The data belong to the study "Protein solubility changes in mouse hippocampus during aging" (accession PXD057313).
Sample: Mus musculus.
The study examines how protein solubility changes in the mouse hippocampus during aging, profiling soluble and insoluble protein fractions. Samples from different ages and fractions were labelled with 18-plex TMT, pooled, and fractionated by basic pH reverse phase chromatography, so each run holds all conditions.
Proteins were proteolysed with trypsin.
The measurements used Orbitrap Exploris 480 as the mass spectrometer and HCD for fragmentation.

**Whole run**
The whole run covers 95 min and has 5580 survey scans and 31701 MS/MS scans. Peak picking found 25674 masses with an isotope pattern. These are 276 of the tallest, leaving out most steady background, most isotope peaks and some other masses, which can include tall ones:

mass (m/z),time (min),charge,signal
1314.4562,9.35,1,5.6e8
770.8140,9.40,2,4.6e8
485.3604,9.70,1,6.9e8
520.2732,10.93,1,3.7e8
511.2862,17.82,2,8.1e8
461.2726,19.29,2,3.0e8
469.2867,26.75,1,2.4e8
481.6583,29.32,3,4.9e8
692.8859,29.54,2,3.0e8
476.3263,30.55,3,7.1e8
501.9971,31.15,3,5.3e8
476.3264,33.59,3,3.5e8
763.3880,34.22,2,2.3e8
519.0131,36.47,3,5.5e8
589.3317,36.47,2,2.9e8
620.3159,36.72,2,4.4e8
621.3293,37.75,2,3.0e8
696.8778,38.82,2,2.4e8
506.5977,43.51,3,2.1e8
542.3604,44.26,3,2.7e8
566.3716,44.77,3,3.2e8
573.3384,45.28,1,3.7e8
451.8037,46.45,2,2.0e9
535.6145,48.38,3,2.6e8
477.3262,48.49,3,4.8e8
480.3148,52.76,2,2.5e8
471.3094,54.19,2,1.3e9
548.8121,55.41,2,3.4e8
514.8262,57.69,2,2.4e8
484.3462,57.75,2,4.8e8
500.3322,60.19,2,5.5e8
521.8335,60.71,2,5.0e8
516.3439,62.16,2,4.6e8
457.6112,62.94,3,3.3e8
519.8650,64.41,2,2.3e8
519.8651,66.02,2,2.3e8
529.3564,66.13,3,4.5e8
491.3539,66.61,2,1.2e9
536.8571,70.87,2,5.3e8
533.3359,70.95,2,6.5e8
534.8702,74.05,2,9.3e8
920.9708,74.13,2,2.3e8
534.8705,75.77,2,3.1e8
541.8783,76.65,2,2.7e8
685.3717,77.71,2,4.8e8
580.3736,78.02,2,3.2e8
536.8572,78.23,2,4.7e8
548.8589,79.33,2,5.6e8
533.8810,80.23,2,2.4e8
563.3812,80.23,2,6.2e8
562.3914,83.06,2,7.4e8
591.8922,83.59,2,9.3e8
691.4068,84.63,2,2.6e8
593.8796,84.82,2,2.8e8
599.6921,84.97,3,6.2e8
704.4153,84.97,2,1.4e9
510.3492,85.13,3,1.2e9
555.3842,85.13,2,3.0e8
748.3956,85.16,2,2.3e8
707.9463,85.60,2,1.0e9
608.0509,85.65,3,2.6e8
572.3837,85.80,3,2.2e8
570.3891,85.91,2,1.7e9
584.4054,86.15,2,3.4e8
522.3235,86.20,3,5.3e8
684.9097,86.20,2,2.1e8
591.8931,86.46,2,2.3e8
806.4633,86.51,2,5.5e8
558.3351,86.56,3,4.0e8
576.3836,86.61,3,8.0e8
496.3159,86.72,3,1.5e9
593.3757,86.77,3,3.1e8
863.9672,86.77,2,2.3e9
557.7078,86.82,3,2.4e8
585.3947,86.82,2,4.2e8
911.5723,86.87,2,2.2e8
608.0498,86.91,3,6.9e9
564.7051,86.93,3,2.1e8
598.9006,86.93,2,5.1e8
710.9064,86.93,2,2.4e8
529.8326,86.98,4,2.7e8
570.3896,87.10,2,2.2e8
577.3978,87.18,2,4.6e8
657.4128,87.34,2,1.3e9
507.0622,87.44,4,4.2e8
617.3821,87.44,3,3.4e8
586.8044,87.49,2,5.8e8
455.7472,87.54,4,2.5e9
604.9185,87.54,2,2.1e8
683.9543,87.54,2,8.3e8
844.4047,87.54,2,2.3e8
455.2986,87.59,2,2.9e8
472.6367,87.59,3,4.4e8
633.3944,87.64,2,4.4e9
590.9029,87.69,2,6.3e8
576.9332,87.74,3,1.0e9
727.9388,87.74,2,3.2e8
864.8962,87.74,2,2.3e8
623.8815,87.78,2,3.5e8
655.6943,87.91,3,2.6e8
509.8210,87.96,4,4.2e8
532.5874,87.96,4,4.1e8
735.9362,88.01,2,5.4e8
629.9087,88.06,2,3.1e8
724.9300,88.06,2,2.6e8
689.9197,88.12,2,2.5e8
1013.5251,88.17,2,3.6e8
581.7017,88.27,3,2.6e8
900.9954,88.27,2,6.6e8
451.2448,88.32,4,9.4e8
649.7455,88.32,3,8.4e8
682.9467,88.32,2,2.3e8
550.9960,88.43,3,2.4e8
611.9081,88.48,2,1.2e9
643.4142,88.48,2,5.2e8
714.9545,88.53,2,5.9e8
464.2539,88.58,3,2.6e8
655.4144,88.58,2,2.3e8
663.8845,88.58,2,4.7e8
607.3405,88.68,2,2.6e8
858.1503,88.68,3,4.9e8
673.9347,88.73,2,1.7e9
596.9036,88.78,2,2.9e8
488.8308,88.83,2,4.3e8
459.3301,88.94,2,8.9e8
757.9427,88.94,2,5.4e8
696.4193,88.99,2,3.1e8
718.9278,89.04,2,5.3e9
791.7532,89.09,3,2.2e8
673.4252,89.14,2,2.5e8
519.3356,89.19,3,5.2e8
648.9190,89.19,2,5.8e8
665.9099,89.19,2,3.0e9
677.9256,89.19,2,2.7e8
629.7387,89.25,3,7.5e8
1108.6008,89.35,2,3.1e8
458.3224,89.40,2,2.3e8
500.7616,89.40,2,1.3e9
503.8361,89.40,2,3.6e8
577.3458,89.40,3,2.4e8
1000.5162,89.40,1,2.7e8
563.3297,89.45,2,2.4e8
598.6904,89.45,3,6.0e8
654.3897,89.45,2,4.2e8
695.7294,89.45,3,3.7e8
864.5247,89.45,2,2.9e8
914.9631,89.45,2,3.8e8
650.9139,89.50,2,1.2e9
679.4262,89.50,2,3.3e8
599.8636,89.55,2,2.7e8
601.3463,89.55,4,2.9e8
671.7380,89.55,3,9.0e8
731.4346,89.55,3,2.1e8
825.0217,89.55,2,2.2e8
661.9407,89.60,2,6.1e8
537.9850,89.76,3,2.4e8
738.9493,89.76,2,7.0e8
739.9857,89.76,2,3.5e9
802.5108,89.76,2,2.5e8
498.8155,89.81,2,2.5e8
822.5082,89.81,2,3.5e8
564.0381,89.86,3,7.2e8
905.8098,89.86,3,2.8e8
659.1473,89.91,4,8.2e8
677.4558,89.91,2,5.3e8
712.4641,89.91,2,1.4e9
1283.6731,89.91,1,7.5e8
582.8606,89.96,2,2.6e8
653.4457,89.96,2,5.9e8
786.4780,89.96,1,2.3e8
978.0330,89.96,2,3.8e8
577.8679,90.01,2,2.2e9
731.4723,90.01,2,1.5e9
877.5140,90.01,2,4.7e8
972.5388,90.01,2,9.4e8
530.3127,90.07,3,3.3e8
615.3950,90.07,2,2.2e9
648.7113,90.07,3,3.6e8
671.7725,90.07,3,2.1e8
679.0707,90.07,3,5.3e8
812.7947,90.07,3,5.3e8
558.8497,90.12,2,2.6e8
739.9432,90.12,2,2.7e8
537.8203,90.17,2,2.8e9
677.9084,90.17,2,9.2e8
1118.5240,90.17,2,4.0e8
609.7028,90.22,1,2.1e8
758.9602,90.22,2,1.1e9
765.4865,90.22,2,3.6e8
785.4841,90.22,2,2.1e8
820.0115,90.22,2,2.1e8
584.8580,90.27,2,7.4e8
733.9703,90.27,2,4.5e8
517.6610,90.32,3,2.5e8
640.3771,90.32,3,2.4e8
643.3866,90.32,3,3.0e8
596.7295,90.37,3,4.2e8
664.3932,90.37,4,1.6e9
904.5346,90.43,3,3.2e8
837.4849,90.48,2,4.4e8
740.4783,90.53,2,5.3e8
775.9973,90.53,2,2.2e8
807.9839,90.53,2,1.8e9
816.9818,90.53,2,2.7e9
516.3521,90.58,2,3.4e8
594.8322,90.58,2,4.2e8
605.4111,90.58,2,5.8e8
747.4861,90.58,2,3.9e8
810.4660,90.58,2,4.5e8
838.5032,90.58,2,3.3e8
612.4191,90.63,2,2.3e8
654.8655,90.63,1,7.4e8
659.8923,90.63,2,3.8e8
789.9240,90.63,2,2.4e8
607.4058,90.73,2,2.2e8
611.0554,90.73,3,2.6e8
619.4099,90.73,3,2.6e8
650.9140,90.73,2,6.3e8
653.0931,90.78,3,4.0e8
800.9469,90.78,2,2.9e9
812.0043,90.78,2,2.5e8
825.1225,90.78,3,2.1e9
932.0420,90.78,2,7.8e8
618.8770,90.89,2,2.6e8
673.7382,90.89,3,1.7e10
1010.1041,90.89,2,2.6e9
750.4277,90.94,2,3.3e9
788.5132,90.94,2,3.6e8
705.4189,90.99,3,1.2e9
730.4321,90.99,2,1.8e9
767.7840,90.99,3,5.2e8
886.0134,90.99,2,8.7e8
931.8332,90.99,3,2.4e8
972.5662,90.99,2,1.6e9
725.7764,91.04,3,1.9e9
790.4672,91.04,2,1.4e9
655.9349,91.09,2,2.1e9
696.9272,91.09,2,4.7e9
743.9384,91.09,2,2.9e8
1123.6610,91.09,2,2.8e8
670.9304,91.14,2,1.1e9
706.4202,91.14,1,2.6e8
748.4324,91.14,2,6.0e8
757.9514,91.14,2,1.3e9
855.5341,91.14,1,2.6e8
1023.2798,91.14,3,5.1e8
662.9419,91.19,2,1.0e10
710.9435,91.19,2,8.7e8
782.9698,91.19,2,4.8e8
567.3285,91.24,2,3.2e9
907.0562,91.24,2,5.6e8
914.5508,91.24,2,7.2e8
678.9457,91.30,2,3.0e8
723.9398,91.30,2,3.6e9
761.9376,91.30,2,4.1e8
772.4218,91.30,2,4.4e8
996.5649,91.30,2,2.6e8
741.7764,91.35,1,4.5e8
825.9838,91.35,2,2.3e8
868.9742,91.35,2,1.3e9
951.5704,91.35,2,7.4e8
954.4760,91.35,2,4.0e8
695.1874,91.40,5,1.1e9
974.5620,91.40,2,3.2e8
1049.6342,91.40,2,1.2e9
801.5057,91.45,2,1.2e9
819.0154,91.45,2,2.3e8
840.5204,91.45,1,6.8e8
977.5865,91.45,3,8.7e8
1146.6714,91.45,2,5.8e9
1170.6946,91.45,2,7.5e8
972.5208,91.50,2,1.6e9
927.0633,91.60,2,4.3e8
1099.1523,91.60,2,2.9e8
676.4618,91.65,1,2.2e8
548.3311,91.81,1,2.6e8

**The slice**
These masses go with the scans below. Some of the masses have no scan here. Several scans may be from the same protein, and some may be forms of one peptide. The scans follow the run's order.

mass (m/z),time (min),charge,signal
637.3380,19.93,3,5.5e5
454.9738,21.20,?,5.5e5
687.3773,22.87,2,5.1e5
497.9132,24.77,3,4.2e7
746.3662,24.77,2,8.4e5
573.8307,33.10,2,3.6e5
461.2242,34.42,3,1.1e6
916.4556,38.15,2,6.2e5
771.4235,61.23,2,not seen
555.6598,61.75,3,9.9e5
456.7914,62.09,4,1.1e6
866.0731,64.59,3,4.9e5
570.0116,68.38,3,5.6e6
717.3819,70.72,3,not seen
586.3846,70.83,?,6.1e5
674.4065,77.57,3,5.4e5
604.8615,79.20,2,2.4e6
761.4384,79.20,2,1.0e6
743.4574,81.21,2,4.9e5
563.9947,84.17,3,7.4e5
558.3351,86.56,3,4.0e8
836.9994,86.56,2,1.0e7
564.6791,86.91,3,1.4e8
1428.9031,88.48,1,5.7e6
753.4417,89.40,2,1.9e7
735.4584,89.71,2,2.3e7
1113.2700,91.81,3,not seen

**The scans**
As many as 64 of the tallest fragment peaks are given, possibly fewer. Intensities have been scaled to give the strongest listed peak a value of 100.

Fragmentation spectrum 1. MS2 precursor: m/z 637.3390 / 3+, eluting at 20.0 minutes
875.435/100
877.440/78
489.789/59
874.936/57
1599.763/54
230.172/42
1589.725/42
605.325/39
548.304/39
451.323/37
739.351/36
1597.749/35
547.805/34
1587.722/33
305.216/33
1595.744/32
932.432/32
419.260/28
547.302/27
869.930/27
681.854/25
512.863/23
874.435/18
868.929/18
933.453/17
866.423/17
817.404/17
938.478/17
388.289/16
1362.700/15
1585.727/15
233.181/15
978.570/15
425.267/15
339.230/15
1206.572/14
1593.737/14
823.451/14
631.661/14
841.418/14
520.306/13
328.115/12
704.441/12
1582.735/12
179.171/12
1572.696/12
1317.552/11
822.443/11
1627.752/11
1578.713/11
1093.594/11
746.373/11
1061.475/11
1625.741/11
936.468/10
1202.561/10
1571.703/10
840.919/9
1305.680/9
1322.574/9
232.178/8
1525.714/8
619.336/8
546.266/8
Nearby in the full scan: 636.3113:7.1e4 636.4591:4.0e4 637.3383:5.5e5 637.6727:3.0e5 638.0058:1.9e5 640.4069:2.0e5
Plausible peptides:
1) (tmtpro)-NEGPDDEQNRK(tmtpro), probability 99%
Assigned peaks: 489.789 [y5²⁺], 605.325 [b3], 548.304 [b2], 451.323 [y1], 547.805 [y6²⁺ isotope], 305.216 [tag ion], 932.432 [b6], 419.260 [b1], 547.302 [y6²⁺], 681.854 [y9²⁺], 817.404 [b5], 1362.700 [y9], 978.570 [y5], 425.267 [y4²⁺], 631.661 [p-NH3³⁺], 520.306 [a2], 328.115 [int. PDD], 704.441 [y3-NH3], 1093.594 [y6], 746.373 [y10²⁺], 1061.475 [b7], 1305.680 [y8]

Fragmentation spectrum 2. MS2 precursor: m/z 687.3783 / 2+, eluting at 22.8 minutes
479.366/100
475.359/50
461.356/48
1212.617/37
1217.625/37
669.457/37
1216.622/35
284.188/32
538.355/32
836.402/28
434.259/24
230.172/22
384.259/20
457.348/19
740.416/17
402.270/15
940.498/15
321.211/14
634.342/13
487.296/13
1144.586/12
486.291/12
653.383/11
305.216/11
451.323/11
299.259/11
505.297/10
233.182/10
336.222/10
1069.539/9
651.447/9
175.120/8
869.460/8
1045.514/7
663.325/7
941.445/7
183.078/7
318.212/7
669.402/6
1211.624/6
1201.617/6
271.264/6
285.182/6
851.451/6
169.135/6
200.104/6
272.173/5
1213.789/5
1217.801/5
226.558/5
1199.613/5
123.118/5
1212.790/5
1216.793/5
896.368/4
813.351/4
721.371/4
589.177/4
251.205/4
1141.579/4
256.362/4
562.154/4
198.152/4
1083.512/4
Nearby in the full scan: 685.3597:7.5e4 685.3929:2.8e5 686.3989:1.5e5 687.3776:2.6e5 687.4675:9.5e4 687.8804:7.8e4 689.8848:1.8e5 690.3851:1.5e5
Plausible peptides:
1) (tmtpro)-EAESDSK(tmtpro), probability 99%
Assigned peaks: 538.355 [y2], 836.402 [b5], 434.259 [b1], 740.416 [y4], 940.498 [y6], 634.342 [b3], 653.383 [y3], 305.216 [tag ion], 451.323 [y1], 505.297 [b2], 869.460 [y5], 851.451 [y5-H2O], 721.371 [b4]

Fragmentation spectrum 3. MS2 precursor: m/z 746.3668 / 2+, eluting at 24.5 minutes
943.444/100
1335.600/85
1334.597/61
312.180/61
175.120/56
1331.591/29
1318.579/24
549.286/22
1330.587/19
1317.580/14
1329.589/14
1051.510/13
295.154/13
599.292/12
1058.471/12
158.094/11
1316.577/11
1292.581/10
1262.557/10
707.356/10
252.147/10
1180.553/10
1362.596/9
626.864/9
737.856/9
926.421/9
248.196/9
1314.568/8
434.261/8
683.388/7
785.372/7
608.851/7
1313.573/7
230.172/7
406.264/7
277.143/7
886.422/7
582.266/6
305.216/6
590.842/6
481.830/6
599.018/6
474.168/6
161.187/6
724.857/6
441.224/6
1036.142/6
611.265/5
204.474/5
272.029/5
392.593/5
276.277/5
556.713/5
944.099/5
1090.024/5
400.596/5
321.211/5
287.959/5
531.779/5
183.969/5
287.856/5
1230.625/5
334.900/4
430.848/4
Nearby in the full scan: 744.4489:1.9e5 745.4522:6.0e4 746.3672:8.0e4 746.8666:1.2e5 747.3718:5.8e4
Plausible peptides:
1) (tmtpro)-EDGTWGTEHR, probability 99%
Assigned peaks: 943.444 [y8], 312.180 [y2], 175.120 [y1], 549.286 [b2], 1051.510 [b7], 295.154 [y2-NH3], 599.292 [y5], 1058.471 [y9], 158.094 [y1-NH3], 707.356 [b4], 1180.553 [b8], 737.856 [p-NH3²⁺], 926.421 [y8-NH3], 434.261 [b1], 785.372 [y6], 406.264 [a1], 886.422 [y7], 582.266 [y5-NH3], 305.216 [tag ion], 441.224 [y3]

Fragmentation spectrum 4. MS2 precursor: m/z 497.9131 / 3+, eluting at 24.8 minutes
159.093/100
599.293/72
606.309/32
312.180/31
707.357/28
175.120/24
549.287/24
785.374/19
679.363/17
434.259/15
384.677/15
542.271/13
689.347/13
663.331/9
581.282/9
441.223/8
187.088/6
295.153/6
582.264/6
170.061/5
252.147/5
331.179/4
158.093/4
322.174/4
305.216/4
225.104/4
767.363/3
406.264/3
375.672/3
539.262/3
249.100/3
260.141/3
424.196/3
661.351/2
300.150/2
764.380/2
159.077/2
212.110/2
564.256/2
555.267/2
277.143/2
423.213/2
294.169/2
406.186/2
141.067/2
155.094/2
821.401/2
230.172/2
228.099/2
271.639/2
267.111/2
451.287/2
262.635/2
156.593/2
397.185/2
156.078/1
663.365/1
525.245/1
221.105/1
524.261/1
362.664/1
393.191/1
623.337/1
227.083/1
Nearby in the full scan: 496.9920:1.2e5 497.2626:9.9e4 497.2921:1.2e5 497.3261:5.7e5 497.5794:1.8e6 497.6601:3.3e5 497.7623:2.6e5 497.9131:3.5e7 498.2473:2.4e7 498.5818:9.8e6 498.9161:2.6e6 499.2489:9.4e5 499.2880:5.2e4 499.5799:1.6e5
Same neutral mass as scan 3, at another charge and at about the same time. Recurring here: that scan's b1, b2, b4, y1, y2, y3, y5 and y6.
Plausible peptides:
1) (tmtpro)-EDGTWGTEHR, probability 99%
Assigned peaks: 159.093 [immonium W], 599.293 [y5], 606.309 [b3], 312.180 [y2], 707.357 [b4], 175.120 [y1], 549.287 [b2], 785.374 [y6], 679.363 [a4], 434.259 [b1], 384.677 [y6-NH3²⁺], 542.271 [y4], 689.347 [b4-H2O], 581.282 [y5-H2O], 441.223 [y3], 295.153 [y2-NH3], 582.264 [y5-NH3], 158.093 [y1-NH3], 305.216 [tag ion], 767.363 [y6-H2O], 406.264 [a1], 249.100 [int. EH-H2O], 424.196 [y3-NH3], 300.150 [y5²⁺], 159.077 [int. GT], 212.110 [y3-H2O²⁺], 423.213 [y3-H2O], 294.169 [y2-H2O], 141.067 [int. GT-H2O], 271.639 [y4²⁺], 267.111 [int. EH], 262.635 [y4-H2O²⁺], 156.593 [y2²⁺], 525.245 [y4-NH3], 524.261 [y4-H2O], 393.191 [y6²⁺]

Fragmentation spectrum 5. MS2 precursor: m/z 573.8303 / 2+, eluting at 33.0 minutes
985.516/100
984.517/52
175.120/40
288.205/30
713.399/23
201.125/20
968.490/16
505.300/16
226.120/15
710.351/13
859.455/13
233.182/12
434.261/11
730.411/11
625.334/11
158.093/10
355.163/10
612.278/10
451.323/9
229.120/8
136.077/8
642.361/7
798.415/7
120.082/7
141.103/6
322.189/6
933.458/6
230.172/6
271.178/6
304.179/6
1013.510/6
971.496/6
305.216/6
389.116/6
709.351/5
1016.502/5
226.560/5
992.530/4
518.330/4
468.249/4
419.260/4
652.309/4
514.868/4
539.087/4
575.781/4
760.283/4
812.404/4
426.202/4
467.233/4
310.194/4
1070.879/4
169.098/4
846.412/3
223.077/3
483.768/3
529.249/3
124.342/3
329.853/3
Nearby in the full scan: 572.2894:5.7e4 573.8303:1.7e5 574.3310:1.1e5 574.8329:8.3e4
Plausible peptides:
1) (tmtpro)-EAPQELR, probability 75%
2) other, probability 25%
Assigned peaks: 175.120 [y1], 288.205 [y2], 713.399 [y6], 505.300 [b2], 859.455 [b5], 434.261 [b1], 730.411 [b4], 625.334 [y5-NH3], 158.093 [y1-NH3], 355.163 [int. PQE], 642.361 [y5], 271.178 [y2-NH3], 305.216 [tag ion], 468.249 [int. PQEL], 426.202 [int. APQE]

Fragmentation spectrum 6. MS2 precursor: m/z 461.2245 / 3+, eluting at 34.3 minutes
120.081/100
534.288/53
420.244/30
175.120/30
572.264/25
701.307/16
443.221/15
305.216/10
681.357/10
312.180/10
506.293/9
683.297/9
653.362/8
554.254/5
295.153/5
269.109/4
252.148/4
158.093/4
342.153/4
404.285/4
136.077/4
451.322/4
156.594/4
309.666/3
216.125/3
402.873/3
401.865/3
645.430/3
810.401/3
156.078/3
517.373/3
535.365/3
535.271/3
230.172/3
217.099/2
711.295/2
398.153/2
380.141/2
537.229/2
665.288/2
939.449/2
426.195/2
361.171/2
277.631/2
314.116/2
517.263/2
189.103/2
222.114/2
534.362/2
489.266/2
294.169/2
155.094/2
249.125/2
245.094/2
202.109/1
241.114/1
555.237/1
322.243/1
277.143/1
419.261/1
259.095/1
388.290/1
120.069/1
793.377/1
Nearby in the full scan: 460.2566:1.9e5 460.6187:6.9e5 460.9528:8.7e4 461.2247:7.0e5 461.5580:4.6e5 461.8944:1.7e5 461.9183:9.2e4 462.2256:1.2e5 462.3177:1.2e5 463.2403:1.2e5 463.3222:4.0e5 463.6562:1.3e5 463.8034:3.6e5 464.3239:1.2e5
Plausible peptides:
1) (tmtpro)-DNFEEMHR, probability 99%
Assigned peaks: 120.081 [immonium F], 534.288 [b2], 420.244 [b1], 175.120 [y1], 572.264 [y4], 701.307 [y5], 443.221 [y3], 305.216 [tag ion], 681.357 [b3], 312.180 [y2], 506.293 [a2], 683.297 [y5-H2O], 653.362 [a3], 554.254 [y4-H2O], 295.153 [y2-NH3], 269.109 [int. MH], 158.093 [y1-NH3], 342.153 [y5-H2O²⁺], 156.594 [y2²⁺], 810.401 [b4], 398.153 [int. EMH], 380.141 [int. EMH-H2O], 939.449 [b5], 426.195 [y3-NH3], 277.631 [y4-H2O²⁺], 517.263 [b2-NH3], 222.114 [y3²⁺], 294.169 [y2-H2O], 241.114 [int. MH-CO], 555.237 [y4-NH3], 259.095 [int. EE], 793.377 [b4-NH3]

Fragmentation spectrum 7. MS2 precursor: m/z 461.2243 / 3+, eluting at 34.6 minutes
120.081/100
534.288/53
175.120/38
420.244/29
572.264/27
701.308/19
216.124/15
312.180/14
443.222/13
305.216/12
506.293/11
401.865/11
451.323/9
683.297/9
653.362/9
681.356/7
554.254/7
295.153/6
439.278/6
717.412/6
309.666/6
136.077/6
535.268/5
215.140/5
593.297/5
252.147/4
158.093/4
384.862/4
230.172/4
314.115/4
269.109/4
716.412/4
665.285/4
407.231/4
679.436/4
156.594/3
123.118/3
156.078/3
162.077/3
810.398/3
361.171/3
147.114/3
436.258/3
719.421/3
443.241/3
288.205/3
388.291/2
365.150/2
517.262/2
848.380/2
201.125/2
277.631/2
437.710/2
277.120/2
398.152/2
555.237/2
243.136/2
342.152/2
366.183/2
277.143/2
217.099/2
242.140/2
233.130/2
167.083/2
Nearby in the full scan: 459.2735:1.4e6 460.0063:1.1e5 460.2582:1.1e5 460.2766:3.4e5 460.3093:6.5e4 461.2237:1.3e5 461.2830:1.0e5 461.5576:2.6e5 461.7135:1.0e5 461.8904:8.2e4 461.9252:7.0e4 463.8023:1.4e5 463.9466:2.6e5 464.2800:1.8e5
The same precursor as scan 6 and at about the same time. Shared peaks include that scan's b3, b4, y1, y2, y2²⁺, y3, y4 and y5.
Plausible peptides:
1) (tmtpro)-DNFEEMHR, probability 99%
Assigned peaks: 120.081 [immonium F], 534.288 [b2], 175.120 [y1], 420.244 [b1], 572.264 [y4], 701.308 [y5], 312.180 [y2], 443.222 [y3], 305.216 [tag ion], 506.293 [a2], 683.297 [y5-H2O], 653.362 [a3], 681.356 [b3], 554.254 [y4-H2O], 295.153 [y2-NH3], 158.093 [y1-NH3], 269.109 [int. MH], 156.594 [y2²⁺], 810.398 [b4], 517.262 [b2-NH3], 848.380 [y6], 277.631 [y4-H2O²⁺], 277.120 [int. FE], 398.152 [int. EMH], 555.237 [y4-NH3], 342.152 [y5-H2O²⁺]

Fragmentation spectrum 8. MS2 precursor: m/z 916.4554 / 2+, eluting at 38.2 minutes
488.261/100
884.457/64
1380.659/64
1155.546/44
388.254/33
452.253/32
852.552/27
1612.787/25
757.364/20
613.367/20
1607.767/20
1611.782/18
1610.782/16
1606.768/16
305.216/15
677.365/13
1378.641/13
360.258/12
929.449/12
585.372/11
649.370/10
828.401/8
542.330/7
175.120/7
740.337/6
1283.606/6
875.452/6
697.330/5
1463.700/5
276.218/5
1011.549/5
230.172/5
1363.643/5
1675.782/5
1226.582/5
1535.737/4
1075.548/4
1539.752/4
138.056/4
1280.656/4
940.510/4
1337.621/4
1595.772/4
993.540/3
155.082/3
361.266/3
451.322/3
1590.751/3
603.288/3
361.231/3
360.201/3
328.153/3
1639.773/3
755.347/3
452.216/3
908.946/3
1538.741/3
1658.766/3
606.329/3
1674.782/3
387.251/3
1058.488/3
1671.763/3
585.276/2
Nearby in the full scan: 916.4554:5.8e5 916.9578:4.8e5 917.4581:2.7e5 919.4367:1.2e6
Plausible peptides:
1) (tmtpro)-M(ox)PGAPETAPGDGAGAGR, probability 99%
Assigned peaks: 488.261 [y6], 884.457 [p-CH4SO²⁺], 1380.659 [y16], 1155.546 [y13], 452.253 [b1], 757.364 [y9], 613.367 [b4-CH4SO], 305.216 [tag ion], 677.365 [b4], 929.449 [y11], 649.370 [a4], 828.401 [y10], 542.330 [b3-CH4SO], 175.120 [y1], 740.337 [y9-NH3], 1283.606 [y15], 1011.549 [b8-CH4SO], 1363.643 [y16-NH3], 1226.582 [y14], 1075.548 [b8], 1280.656 [b11-CH4SO], 940.510 [b7-CH4SO], 155.082 [int. PG], 603.288 [y7], 360.201 [y4], 328.153 [int. PET], 1639.773 [b16-H2O], 452.216 [int. PGAPE], 606.329 [b3], 1058.488 [y12], 585.276 [y7-H2O]

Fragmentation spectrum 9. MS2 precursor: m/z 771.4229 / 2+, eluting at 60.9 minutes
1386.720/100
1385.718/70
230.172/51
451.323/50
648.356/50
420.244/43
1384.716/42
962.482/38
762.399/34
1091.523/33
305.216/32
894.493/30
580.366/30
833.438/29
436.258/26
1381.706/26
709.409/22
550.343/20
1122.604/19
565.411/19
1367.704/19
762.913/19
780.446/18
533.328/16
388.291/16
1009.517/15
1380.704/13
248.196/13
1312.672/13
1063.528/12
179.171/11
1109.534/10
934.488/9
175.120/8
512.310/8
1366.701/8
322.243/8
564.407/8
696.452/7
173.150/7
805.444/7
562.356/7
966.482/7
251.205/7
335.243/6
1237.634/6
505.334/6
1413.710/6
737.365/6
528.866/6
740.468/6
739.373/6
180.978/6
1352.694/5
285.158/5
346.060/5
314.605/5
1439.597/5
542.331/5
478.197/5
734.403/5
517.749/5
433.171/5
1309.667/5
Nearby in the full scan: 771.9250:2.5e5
Plausible peptides:
1) (tmtpro)-DLDNAEEK(tmtpro), probability 99%
Assigned peaks: 451.323 [y1], 648.356 [b3], 420.244 [b1], 962.482 [b6], 762.399 [b4], 1091.523 [b7], 305.216 [tag ion], 894.493 [y5], 580.366 [y2], 833.438 [b5], 709.409 [y3], 1122.604 [y7], 762.913 [p-NH3²⁺], 780.446 [y4], 533.328 [b2], 1009.517 [y6], 1063.528 [a7], 934.488 [a6], 805.444 [a5], 562.356 [y2-H2O], 505.334 [a2], 734.403 [a4]

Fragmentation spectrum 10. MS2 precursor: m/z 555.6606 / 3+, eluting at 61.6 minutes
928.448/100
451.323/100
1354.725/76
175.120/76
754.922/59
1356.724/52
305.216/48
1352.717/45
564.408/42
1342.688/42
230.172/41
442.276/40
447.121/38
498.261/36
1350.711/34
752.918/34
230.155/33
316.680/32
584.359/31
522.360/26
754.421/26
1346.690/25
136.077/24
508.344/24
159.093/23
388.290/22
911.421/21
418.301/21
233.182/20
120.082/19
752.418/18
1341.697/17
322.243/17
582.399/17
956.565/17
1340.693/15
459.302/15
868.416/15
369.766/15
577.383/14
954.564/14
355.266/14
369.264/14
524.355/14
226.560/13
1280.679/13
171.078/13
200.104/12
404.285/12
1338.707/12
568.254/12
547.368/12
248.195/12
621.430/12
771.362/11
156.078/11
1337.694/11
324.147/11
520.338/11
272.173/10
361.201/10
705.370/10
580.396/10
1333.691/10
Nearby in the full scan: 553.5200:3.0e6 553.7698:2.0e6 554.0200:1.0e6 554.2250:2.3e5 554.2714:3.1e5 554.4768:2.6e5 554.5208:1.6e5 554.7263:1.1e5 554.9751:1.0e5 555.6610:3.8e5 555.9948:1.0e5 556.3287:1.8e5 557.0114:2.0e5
Plausible peptides:
1) (tmtpro)-K(tmtpro)PFGEHWR, probability 90%
Assigned peaks: 928.448 [y7], 175.120 [y1], 305.216 [tag ion], 498.261 [y3], 584.359 [b5²⁺], 159.093 [immonium W], 911.421 [y7-NH3], 120.082 [immonium F], 369.264 [b1²⁺], 361.201 [y2]

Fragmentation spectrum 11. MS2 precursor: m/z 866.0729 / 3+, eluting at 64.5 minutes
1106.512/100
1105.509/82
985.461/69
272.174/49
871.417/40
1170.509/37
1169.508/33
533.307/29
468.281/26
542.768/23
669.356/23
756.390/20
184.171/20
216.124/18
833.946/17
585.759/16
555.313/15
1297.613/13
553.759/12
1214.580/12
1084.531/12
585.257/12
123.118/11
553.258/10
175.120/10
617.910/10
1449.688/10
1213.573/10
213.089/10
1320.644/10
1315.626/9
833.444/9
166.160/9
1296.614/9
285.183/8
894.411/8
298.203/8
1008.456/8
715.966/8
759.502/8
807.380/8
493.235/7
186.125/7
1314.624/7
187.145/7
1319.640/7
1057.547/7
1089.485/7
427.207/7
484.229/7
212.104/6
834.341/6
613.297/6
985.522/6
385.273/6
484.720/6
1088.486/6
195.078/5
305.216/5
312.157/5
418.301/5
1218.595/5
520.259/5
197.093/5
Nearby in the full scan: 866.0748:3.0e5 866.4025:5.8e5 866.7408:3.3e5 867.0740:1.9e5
Plausible peptides:
1) (tmtpro)-YSNSDNVETIPNSGHM(ox)EEPR, probability 99%
Assigned peaks: 1106.512 [y10-CH4SO isotope], 1105.509 [y10-CH4SO], 985.461 [b6], 272.174 [y2], 871.417 [b5], 1170.509 [y10 isotope], 1169.508 [y10], 468.281 [b1], 669.356 [b3], 756.390 [b4], 585.759 [y10²⁺ isotope], 555.313 [b2], 1297.613 [b9-H2O isotope], 553.759 [y10-CH4SO²⁺ isotope], 1214.580 [b8 isotope], 1084.531 [b7], 585.257 [y10²⁺], 553.258 [y10-CH4SO²⁺], 175.120 [y1], 1213.573 [b8], 1320.644 [y12-CH4SO isotope], 1315.626 [b9 isotope], 1296.614 [b9-H2O], 894.411 [y8-CH4SO], 1008.456 [y9-CH4SO], 807.380 [y7-CH4SO], 1314.624 [b9], 1319.640 [y12-CH4SO], 613.297 [y5-CH4SO], 305.216 [tag ion], 1218.595 [y11-CH4SO]

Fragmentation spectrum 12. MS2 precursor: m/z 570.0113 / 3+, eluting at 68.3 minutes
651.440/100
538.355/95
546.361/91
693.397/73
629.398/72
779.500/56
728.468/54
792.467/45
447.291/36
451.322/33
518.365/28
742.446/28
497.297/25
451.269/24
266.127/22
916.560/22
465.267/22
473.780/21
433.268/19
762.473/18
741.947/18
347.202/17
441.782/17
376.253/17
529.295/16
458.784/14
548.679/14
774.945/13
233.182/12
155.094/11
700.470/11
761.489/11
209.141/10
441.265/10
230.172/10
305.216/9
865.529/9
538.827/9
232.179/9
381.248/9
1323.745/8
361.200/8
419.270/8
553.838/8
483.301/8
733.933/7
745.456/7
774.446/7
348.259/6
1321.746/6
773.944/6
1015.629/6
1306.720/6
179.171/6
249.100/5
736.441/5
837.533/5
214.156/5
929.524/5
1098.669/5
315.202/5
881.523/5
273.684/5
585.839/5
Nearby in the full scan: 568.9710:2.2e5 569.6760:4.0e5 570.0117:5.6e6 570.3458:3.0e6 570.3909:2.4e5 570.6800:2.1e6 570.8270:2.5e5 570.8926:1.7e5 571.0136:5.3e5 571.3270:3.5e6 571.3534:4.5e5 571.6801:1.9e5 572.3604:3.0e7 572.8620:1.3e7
Plausible peptides:
1) (tmtpro)-AAVM(ox)VHQLSK(tmtpro), probability 99%
Assigned peaks: 651.440 [y3], 538.355 [y2], 546.361 [b3], 693.397 [b4], 629.398 [b4-CH4SO], 779.500 [y4], 728.468 [b5-CH4SO], 792.467 [b5], 447.291 [b2], 451.322 [y1], 518.365 [a3], 266.127 [int. HQ], 916.560 [y5], 465.267 [b6²⁺], 762.473 [y4-NH3], 376.253 [b1], 529.295 [b7²⁺], 458.784 [y5²⁺], 548.679 [p-CH4SO³⁺], 761.489 [y4-H2O], 305.216 [tag ion], 865.529 [b6-CH4SO], 381.248 [y4-H2O²⁺], 348.259 [a1], 1015.629 [y6], 929.524 [b6], 1098.669 [y7-CH4SO], 585.839 [b8²⁺]

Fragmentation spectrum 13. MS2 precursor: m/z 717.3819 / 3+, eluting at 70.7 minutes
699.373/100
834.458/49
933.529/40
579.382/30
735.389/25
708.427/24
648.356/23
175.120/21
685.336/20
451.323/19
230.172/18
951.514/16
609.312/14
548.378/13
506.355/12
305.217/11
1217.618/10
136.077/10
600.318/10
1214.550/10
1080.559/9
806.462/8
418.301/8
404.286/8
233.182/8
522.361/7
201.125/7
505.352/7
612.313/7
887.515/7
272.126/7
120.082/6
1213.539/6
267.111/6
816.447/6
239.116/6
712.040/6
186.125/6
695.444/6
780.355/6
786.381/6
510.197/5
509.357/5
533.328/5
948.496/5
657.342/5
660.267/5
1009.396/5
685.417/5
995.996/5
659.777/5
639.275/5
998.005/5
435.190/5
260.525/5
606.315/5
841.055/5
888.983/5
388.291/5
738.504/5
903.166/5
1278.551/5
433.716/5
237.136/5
Plausible peptides:
1) (tmtpro)-VEDSVVHENEEGAK(tmtpro), probability 99%
Assigned peaks: 699.373 [y10-H2O²⁺], 834.458 [b5], 933.529 [b6], 579.382 [y3], 735.389 [b4], 708.427 [y4], 648.356 [b3], 451.323 [y1], 951.514 [y6], 609.312 [y8²⁺], 305.217 [tag ion], 1217.618 [y8], 600.318 [b8²⁺], 1080.559 [y7], 806.462 [a5], 404.286 [b1], 522.361 [y2], 267.111 [int. HE], 816.447 [b5-H2O], 239.116 [int. HE-CO], 786.381 [b11²⁺], 510.197 [int. HENE], 533.328 [b2], 657.342 [b9²⁺], 237.136 [int. VH]

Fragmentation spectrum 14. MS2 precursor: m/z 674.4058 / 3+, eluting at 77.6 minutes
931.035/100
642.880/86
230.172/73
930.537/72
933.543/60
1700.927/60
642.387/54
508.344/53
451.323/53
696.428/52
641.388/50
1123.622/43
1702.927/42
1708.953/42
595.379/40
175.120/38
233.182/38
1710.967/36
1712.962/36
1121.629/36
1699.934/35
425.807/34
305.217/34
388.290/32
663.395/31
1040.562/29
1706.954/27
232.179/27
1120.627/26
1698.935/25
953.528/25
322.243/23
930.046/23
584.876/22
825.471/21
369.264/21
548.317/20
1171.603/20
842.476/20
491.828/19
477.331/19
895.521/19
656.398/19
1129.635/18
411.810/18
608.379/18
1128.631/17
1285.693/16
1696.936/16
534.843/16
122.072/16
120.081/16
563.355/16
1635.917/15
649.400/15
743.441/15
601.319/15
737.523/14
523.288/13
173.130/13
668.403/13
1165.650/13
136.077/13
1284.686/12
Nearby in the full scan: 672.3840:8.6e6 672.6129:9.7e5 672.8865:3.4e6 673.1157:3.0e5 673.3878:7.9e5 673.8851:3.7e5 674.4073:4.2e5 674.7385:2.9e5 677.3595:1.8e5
Plausible peptides:
1) (tmtpro)-K(tmtpro)LMSGAETSGK(tmtpro), probability 99%
Assigned peaks: 508.344 [y2], 451.323 [y1], 696.428 [y4], 595.379 [y3], 425.807 [b2²⁺], 305.217 [tag ion], 663.395 [b7²⁺], 1040.562 [y8], 953.528 [y7], 825.471 [y5], 369.264 [b1²⁺], 1171.603 [y9], 1285.693 [y10 isotope], 534.843 [b4²⁺], 563.355 [b5²⁺], 737.523 [b1], 668.403 [p-H2O³⁺], 1284.686 [y10]

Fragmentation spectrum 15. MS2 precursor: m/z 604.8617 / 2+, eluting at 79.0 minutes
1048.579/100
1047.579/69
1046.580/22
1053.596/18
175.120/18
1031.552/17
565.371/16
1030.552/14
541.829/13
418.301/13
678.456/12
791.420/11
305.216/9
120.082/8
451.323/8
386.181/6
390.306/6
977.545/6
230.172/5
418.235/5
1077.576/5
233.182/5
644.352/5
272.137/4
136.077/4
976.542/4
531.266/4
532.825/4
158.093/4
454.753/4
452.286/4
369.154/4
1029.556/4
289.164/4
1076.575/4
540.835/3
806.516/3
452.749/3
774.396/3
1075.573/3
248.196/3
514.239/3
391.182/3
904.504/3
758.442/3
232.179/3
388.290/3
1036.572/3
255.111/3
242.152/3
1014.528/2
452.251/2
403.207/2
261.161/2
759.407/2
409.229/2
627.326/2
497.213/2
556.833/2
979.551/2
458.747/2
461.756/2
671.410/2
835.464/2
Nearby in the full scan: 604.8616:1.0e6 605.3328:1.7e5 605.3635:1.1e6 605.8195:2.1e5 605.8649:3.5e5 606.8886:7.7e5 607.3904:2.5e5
Plausible peptides:
1) (tmtpro)-IFLQNNR, probability 99%
Assigned peaks: 175.120 [y1], 565.371 [b2], 418.301 [b1], 678.456 [b3], 791.420 [y6], 305.216 [tag ion], 120.082 [immonium F], 386.181 [y3-NH3], 390.306 [a1], 644.352 [y5], 272.137 [y2-NH3], 531.266 [y4], 158.093 [y1-NH3], 289.164 [y2], 806.516 [b4], 774.396 [y6-NH3], 514.239 [y4-NH3], 403.207 [y3], 627.326 [y5-NH3]

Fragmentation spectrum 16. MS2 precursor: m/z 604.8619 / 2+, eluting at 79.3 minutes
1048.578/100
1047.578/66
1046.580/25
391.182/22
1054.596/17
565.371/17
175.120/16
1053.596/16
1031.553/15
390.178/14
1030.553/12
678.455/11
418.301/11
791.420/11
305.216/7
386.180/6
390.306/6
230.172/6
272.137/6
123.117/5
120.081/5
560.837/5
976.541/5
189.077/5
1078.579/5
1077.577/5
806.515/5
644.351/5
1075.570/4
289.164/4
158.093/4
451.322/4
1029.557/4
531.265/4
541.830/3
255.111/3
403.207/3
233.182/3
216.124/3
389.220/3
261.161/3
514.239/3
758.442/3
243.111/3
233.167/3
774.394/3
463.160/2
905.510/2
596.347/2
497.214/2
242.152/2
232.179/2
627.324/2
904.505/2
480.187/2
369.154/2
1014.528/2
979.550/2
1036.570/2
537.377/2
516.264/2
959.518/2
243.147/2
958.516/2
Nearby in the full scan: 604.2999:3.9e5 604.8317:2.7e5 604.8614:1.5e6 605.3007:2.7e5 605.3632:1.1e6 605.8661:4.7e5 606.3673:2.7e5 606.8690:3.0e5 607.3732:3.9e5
The same precursor as scan 15 and at about the same time. Recurring here: that scan's b3, b4, y1, y2, y3, y4, y5 and y6.
Plausible peptides:
1) (tmtpro)-IFLQNNR, probability 99%
Assigned peaks: 565.371 [b2], 175.120 [y1], 678.455 [b3], 418.301 [b1], 791.420 [y6], 305.216 [tag ion], 386.180 [y3-NH3], 390.306 [a1], 272.137 [y2-NH3], 120.081 [immonium F], 806.515 [b4], 644.351 [y5], 289.164 [y2], 158.093 [y1-NH3], 531.265 [y4], 403.207 [y3], 389.220 [int. FLQ], 514.239 [y4-NH3], 774.394 [y6-NH3], 596.347 [p-NH3²⁺], 627.324 [y5-NH3], 537.377 [a2]

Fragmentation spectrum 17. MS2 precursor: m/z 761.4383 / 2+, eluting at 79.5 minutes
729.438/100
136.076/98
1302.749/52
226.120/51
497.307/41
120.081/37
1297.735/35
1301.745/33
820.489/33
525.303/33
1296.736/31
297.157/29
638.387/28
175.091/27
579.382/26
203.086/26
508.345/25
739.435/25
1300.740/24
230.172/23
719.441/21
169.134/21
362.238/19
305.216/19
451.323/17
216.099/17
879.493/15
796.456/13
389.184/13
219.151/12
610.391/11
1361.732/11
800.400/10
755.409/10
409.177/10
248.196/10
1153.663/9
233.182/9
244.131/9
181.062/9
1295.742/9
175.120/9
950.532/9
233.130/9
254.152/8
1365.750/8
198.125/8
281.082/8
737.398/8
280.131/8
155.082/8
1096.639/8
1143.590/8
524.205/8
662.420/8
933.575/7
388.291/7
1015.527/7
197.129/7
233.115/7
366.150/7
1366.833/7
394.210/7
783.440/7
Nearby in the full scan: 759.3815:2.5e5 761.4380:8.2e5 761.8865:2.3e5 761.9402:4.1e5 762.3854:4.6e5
Plausible peptides:
1) (tmtpro)-GYLTGM(ox)AGK(tmtpro), probability 99%
Assigned peaks: 729.438 [p-CH4SO²⁺], 136.076 [immonium Y], 497.307 [a2], 820.489 [y6-CH4SO], 525.303 [b2], 638.387 [b3], 579.382 [y3], 508.345 [y2], 739.435 [b4], 719.441 [y5-CH4SO], 362.238 [b1], 305.216 [tag ion], 451.323 [y1], 879.493 [b6-CH4SO], 796.456 [b5], 610.391 [a3], 950.532 [b7-CH4SO], 1096.639 [y8-CH4SO], 662.420 [y4-CH4SO], 933.575 [y7-CH4SO], 783.440 [y5]

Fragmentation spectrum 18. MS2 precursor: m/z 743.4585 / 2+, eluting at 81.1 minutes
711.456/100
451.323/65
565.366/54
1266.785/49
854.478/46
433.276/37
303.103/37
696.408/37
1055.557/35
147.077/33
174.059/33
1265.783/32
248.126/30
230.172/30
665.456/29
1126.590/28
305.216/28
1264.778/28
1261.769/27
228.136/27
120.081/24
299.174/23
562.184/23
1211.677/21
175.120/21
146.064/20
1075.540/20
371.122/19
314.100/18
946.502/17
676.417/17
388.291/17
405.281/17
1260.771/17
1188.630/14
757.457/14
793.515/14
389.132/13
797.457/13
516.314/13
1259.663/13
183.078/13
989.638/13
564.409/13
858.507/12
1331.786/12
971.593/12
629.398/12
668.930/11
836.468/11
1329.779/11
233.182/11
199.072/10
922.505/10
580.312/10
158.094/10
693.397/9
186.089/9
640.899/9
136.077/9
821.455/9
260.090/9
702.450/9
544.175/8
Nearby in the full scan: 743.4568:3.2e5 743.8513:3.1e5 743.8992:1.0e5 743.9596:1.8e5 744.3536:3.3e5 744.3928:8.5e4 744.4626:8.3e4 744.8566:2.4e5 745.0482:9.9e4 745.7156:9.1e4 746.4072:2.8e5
Plausible peptides:
1) (tmtpro)-QM(ox)LQTLK(tmtpro), probability 99%
Assigned peaks: 711.456 [p-CH4SO²⁺], 451.323 [y1], 433.276 [b1], 665.456 [y3], 305.216 [tag ion], 405.281 [a1], 757.457 [b4-CH4SO], 793.515 [y4], 516.314 [b2-CH4SO], 989.638 [y6-CH4SO], 564.409 [y2], 858.507 [b5-CH4SO], 971.593 [b6-CH4SO], 629.398 [b3-CH4SO], 922.505 [b5], 580.312 [b2], 693.397 [b3], 821.455 [b4]

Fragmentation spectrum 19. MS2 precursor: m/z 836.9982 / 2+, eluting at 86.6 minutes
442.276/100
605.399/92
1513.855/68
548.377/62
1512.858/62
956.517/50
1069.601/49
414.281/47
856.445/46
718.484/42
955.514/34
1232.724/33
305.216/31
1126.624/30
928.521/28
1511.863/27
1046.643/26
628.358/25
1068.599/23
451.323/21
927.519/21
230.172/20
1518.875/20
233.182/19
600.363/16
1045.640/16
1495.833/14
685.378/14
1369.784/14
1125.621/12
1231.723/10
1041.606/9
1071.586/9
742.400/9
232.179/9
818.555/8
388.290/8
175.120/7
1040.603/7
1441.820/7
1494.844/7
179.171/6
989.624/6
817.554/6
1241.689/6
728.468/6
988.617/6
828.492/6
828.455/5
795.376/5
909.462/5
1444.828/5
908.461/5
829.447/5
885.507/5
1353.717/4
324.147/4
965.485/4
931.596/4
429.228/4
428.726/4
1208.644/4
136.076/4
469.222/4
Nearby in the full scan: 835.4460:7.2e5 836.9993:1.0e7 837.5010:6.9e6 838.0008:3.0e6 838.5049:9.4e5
Plausible peptides:
1) (tmtpro)-HWGGNVLGPK(tmtpro), probability 99%
Assigned peaks: 442.276 [b1], 605.399 [y3], 548.377 [y2], 414.281 [a1], 856.445 [b5], 718.484 [y4], 955.514 [b6], 305.216 [tag ion], 628.358 [b2], 1068.599 [b7], 451.323 [y1], 927.519 [a6], 600.363 [a2], 1045.640 [y8], 685.378 [b3], 1125.621 [b8], 1231.723 [y9], 742.400 [b4], 1040.603 [a7], 989.624 [y7 isotope], 817.554 [y5], 988.617 [y7], 828.492 [p-NH3²⁺], 828.455 [a5], 931.596 [y6], 429.228 [b5²⁺ isotope], 428.726 [b5²⁺]

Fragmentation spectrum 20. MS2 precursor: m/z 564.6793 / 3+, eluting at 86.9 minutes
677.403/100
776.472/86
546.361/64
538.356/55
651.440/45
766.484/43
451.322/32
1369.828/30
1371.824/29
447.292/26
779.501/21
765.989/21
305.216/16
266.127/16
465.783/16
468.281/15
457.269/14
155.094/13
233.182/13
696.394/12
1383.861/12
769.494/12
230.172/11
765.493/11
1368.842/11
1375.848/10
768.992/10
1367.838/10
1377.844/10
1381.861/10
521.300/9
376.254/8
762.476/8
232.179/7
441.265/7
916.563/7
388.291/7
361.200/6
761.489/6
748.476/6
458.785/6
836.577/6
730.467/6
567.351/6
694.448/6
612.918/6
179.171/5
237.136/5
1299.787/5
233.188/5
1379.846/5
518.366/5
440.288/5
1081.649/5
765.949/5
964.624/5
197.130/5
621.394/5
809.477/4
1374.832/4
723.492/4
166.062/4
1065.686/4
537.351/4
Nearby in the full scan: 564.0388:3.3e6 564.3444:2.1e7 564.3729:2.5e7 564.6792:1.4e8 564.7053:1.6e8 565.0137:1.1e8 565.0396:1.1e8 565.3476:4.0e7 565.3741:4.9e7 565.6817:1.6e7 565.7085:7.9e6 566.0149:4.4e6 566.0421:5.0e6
Against scan 12, the neutral mass is about 16.00 Da lighter. Shared peaks include that scan's b2, b3, y1, y2, y3, y4, y5 and y5²⁺. Shifted by that mass, divided by the ion's charge: that scan's b4 to 677.403, b5 to 776.472, b6²⁺ to 457.269, b7²⁺ to 521.300.
Plausible peptides:
1) (tmtpro)-AAVMVHQLSK(tmtpro), probability 99%
Assigned peaks: 677.403 [b4], 776.472 [b5], 546.361 [b3], 538.356 [y2], 651.440 [y3], 451.322 [y1], 447.292 [b2], 779.501 [y4], 305.216 [tag ion], 266.127 [int. HQ], 457.269 [b6²⁺], 521.300 [b7²⁺], 376.254 [b1], 762.476 [y4-NH3], 916.563 [y5], 761.489 [y4-H2O], 748.476 [a5], 458.785 [y5²⁺], 237.136 [int. VH], 518.366 [a3]

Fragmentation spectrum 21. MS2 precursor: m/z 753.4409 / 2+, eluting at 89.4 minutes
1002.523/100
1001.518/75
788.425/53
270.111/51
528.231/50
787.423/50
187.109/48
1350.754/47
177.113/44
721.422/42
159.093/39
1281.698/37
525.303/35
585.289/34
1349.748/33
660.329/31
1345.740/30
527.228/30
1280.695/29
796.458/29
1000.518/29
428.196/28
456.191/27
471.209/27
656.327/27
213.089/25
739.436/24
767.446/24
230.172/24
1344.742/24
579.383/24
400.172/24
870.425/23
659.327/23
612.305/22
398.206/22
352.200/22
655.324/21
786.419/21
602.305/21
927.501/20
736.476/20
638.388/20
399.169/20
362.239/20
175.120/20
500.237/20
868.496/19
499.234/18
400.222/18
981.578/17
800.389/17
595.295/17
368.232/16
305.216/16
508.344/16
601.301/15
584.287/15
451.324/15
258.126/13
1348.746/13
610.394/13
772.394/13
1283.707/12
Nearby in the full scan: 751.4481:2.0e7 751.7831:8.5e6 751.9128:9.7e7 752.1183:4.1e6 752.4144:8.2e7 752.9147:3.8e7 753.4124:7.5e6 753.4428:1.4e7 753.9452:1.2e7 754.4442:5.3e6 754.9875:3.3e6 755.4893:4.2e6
Relative to scan 17, the neutral mass is about 15.99 Da lighter. The peaks in common include that scan's b1, b2, b3, b4, b5, y1, y2 and y3. Moved by the same mass: that scan's y5 to 767.446.
Plausible peptides:
1) (tmtpro)-GYLTGMAGK(tmtpro), probability 99%
Assigned peaks: 721.422 [b4-H2O], 525.303 [b2], 796.458 [b5], 739.436 [b4], 767.446 [y5], 579.383 [y3], 927.501 [b6], 638.388 [b3], 362.239 [b1], 868.496 [y6], 981.578 [y7], 305.216 [tag ion], 508.344 [y2], 451.324 [y1], 610.394 [a3]

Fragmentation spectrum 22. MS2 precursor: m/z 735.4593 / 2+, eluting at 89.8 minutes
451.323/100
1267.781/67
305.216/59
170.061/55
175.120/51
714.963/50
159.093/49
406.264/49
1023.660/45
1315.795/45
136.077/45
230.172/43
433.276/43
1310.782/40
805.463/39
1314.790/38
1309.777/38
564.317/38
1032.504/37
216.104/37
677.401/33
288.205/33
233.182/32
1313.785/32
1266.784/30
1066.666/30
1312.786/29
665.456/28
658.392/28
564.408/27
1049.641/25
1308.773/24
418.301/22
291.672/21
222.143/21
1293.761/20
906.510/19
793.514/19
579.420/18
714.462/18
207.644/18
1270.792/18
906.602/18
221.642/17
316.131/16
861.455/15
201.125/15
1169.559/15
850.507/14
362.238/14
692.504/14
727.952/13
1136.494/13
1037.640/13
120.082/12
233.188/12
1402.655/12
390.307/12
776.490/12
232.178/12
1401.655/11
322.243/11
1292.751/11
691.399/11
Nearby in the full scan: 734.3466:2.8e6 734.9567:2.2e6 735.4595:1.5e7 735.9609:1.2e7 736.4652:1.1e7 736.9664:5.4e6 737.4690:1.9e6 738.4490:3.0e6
Compared with scan 18, the neutral mass is about 16.00 Da lighter. Shared peaks include that scan's b1, y1, y2, y3 and y4. Moved by the same mass: scan 18's b2 to 564.317, b3 to 677.401, b4 to 805.463, b5 to 906.510.
Plausible peptides:
1) (tmtpro)-QMLQTLK(tmtpro), probability 99%
Assigned peaks: 451.323 [y1], 305.216 [tag ion], 433.276 [b1], 805.463 [b4], 564.317 [b2], 677.401 [b3], 665.456 [y3], 564.408 [y2], 906.510 [b5], 793.514 [y4], 906.602 [y5], 1037.640 [y6], 776.490 [y4-NH3]

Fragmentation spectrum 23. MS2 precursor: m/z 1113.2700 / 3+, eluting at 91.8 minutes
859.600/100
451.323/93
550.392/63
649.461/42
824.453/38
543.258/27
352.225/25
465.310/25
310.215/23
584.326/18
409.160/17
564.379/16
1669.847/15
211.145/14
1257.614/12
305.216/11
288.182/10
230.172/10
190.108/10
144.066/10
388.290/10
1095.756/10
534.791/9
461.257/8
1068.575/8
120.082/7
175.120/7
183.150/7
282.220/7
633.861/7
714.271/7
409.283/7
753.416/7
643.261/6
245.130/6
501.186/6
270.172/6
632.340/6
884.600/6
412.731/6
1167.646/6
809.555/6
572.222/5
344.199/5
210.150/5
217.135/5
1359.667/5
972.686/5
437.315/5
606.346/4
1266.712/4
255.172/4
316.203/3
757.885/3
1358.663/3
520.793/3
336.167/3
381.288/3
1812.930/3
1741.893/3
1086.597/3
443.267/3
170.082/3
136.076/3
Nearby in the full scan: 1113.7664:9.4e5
Plausible peptides:
1) (tmtpro)-TAEFAPFVVFIAAPTITPGLNEDESLQR, probability 90%
Assigned peaks: 824.453 [b5], 1669.847 [y15], 1257.614 [y11], 305.216 [tag ion], 1068.575 [b7], 120.082 [immonium F], 175.120 [y1], 753.416 [b4], 632.340 [y5], 1167.646 [b8], 1359.667 [y12 isotope], 606.346 [b3], 1266.712 [b9], 1358.663 [y12]

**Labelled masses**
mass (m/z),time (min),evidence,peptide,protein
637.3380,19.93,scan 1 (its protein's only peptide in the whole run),(tmtpro)-NEGPDDEQNRK(tmtpro),Palmd (rests on one peptide)
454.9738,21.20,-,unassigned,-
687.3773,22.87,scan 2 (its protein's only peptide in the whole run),(tmtpro)-EAESDSK(tmtpro),Micall1 (rests on one peptide)
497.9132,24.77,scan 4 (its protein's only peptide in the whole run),(tmtpro)-EDGTWGTEHR,Lgals1 (rests on one peptide)
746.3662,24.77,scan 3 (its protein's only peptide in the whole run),(tmtpro)-EDGTWGTEHR,Lgals1 (rests on one peptide)
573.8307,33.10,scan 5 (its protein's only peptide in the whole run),(tmtpro)-EAPQELR (uncertain),"Siglec1, if the peptide is right (rests on one peptide)"
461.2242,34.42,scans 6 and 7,(tmtpro)-DNFEEMHR,Tubg2
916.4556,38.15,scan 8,(tmtpro)-M(ox)PGAPETAPGDGAGAGR,a variant or close relative of Rock2
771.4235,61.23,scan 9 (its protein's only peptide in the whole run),(tmtpro)-DLDNAEEK(tmtpro),Rabgap1 (rests on one peptide)
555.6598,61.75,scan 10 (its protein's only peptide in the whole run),(tmtpro)-K(tmtpro)PFGEHWR,Sdha (rests on one peptide)
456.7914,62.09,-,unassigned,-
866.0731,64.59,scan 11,(tmtpro)-YSNSDNVETIPNSGHM(ox)EEPR,Gpr158
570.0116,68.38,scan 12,(tmtpro)-AAVM(ox)VHQLSK(tmtpro),Ctnnb1
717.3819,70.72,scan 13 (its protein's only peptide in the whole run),(tmtpro)-VEDSVVHENEEGAK(tmtpro),Gpr101 (rests on one peptide)
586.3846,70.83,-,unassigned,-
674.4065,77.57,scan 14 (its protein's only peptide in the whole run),(tmtpro)-K(tmtpro)LMSGAETSGK(tmtpro),Trip4 (rests on one peptide)
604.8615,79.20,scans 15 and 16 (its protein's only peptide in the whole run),(tmtpro)-IFLQNNR,Rtn4rl1 (rests on one peptide)
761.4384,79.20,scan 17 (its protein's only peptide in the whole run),(tmtpro)-GYLTGM(ox)AGK(tmtpro),Arsa (rests on one peptide)
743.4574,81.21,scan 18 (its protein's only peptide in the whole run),(tmtpro)-QM(ox)LQTLK(tmtpro),Fsd1l (rests on one peptide)
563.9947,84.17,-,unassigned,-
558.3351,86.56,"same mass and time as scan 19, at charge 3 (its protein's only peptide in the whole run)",(tmtpro)-HWGGNVLGPK(tmtpro),Rpl7a (rests on one peptide)
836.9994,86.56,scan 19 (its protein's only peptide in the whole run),(tmtpro)-HWGGNVLGPK(tmtpro),Rpl7a (rests on one peptide)
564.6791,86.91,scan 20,(tmtpro)-AAVMVHQLSK(tmtpro),Ctnnb1
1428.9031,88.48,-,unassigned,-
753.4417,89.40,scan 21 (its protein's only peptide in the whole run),(tmtpro)-GYLTGMAGK(tmtpro),Arsa (rests on one peptide)
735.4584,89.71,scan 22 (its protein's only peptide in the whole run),(tmtpro)-QMLQTLK(tmtpro),Fsd1l (rests on one peptide)
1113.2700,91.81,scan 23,(tmtpro)-TAEFAPFVVFIAAPTITPGLNEDESLQR,Cask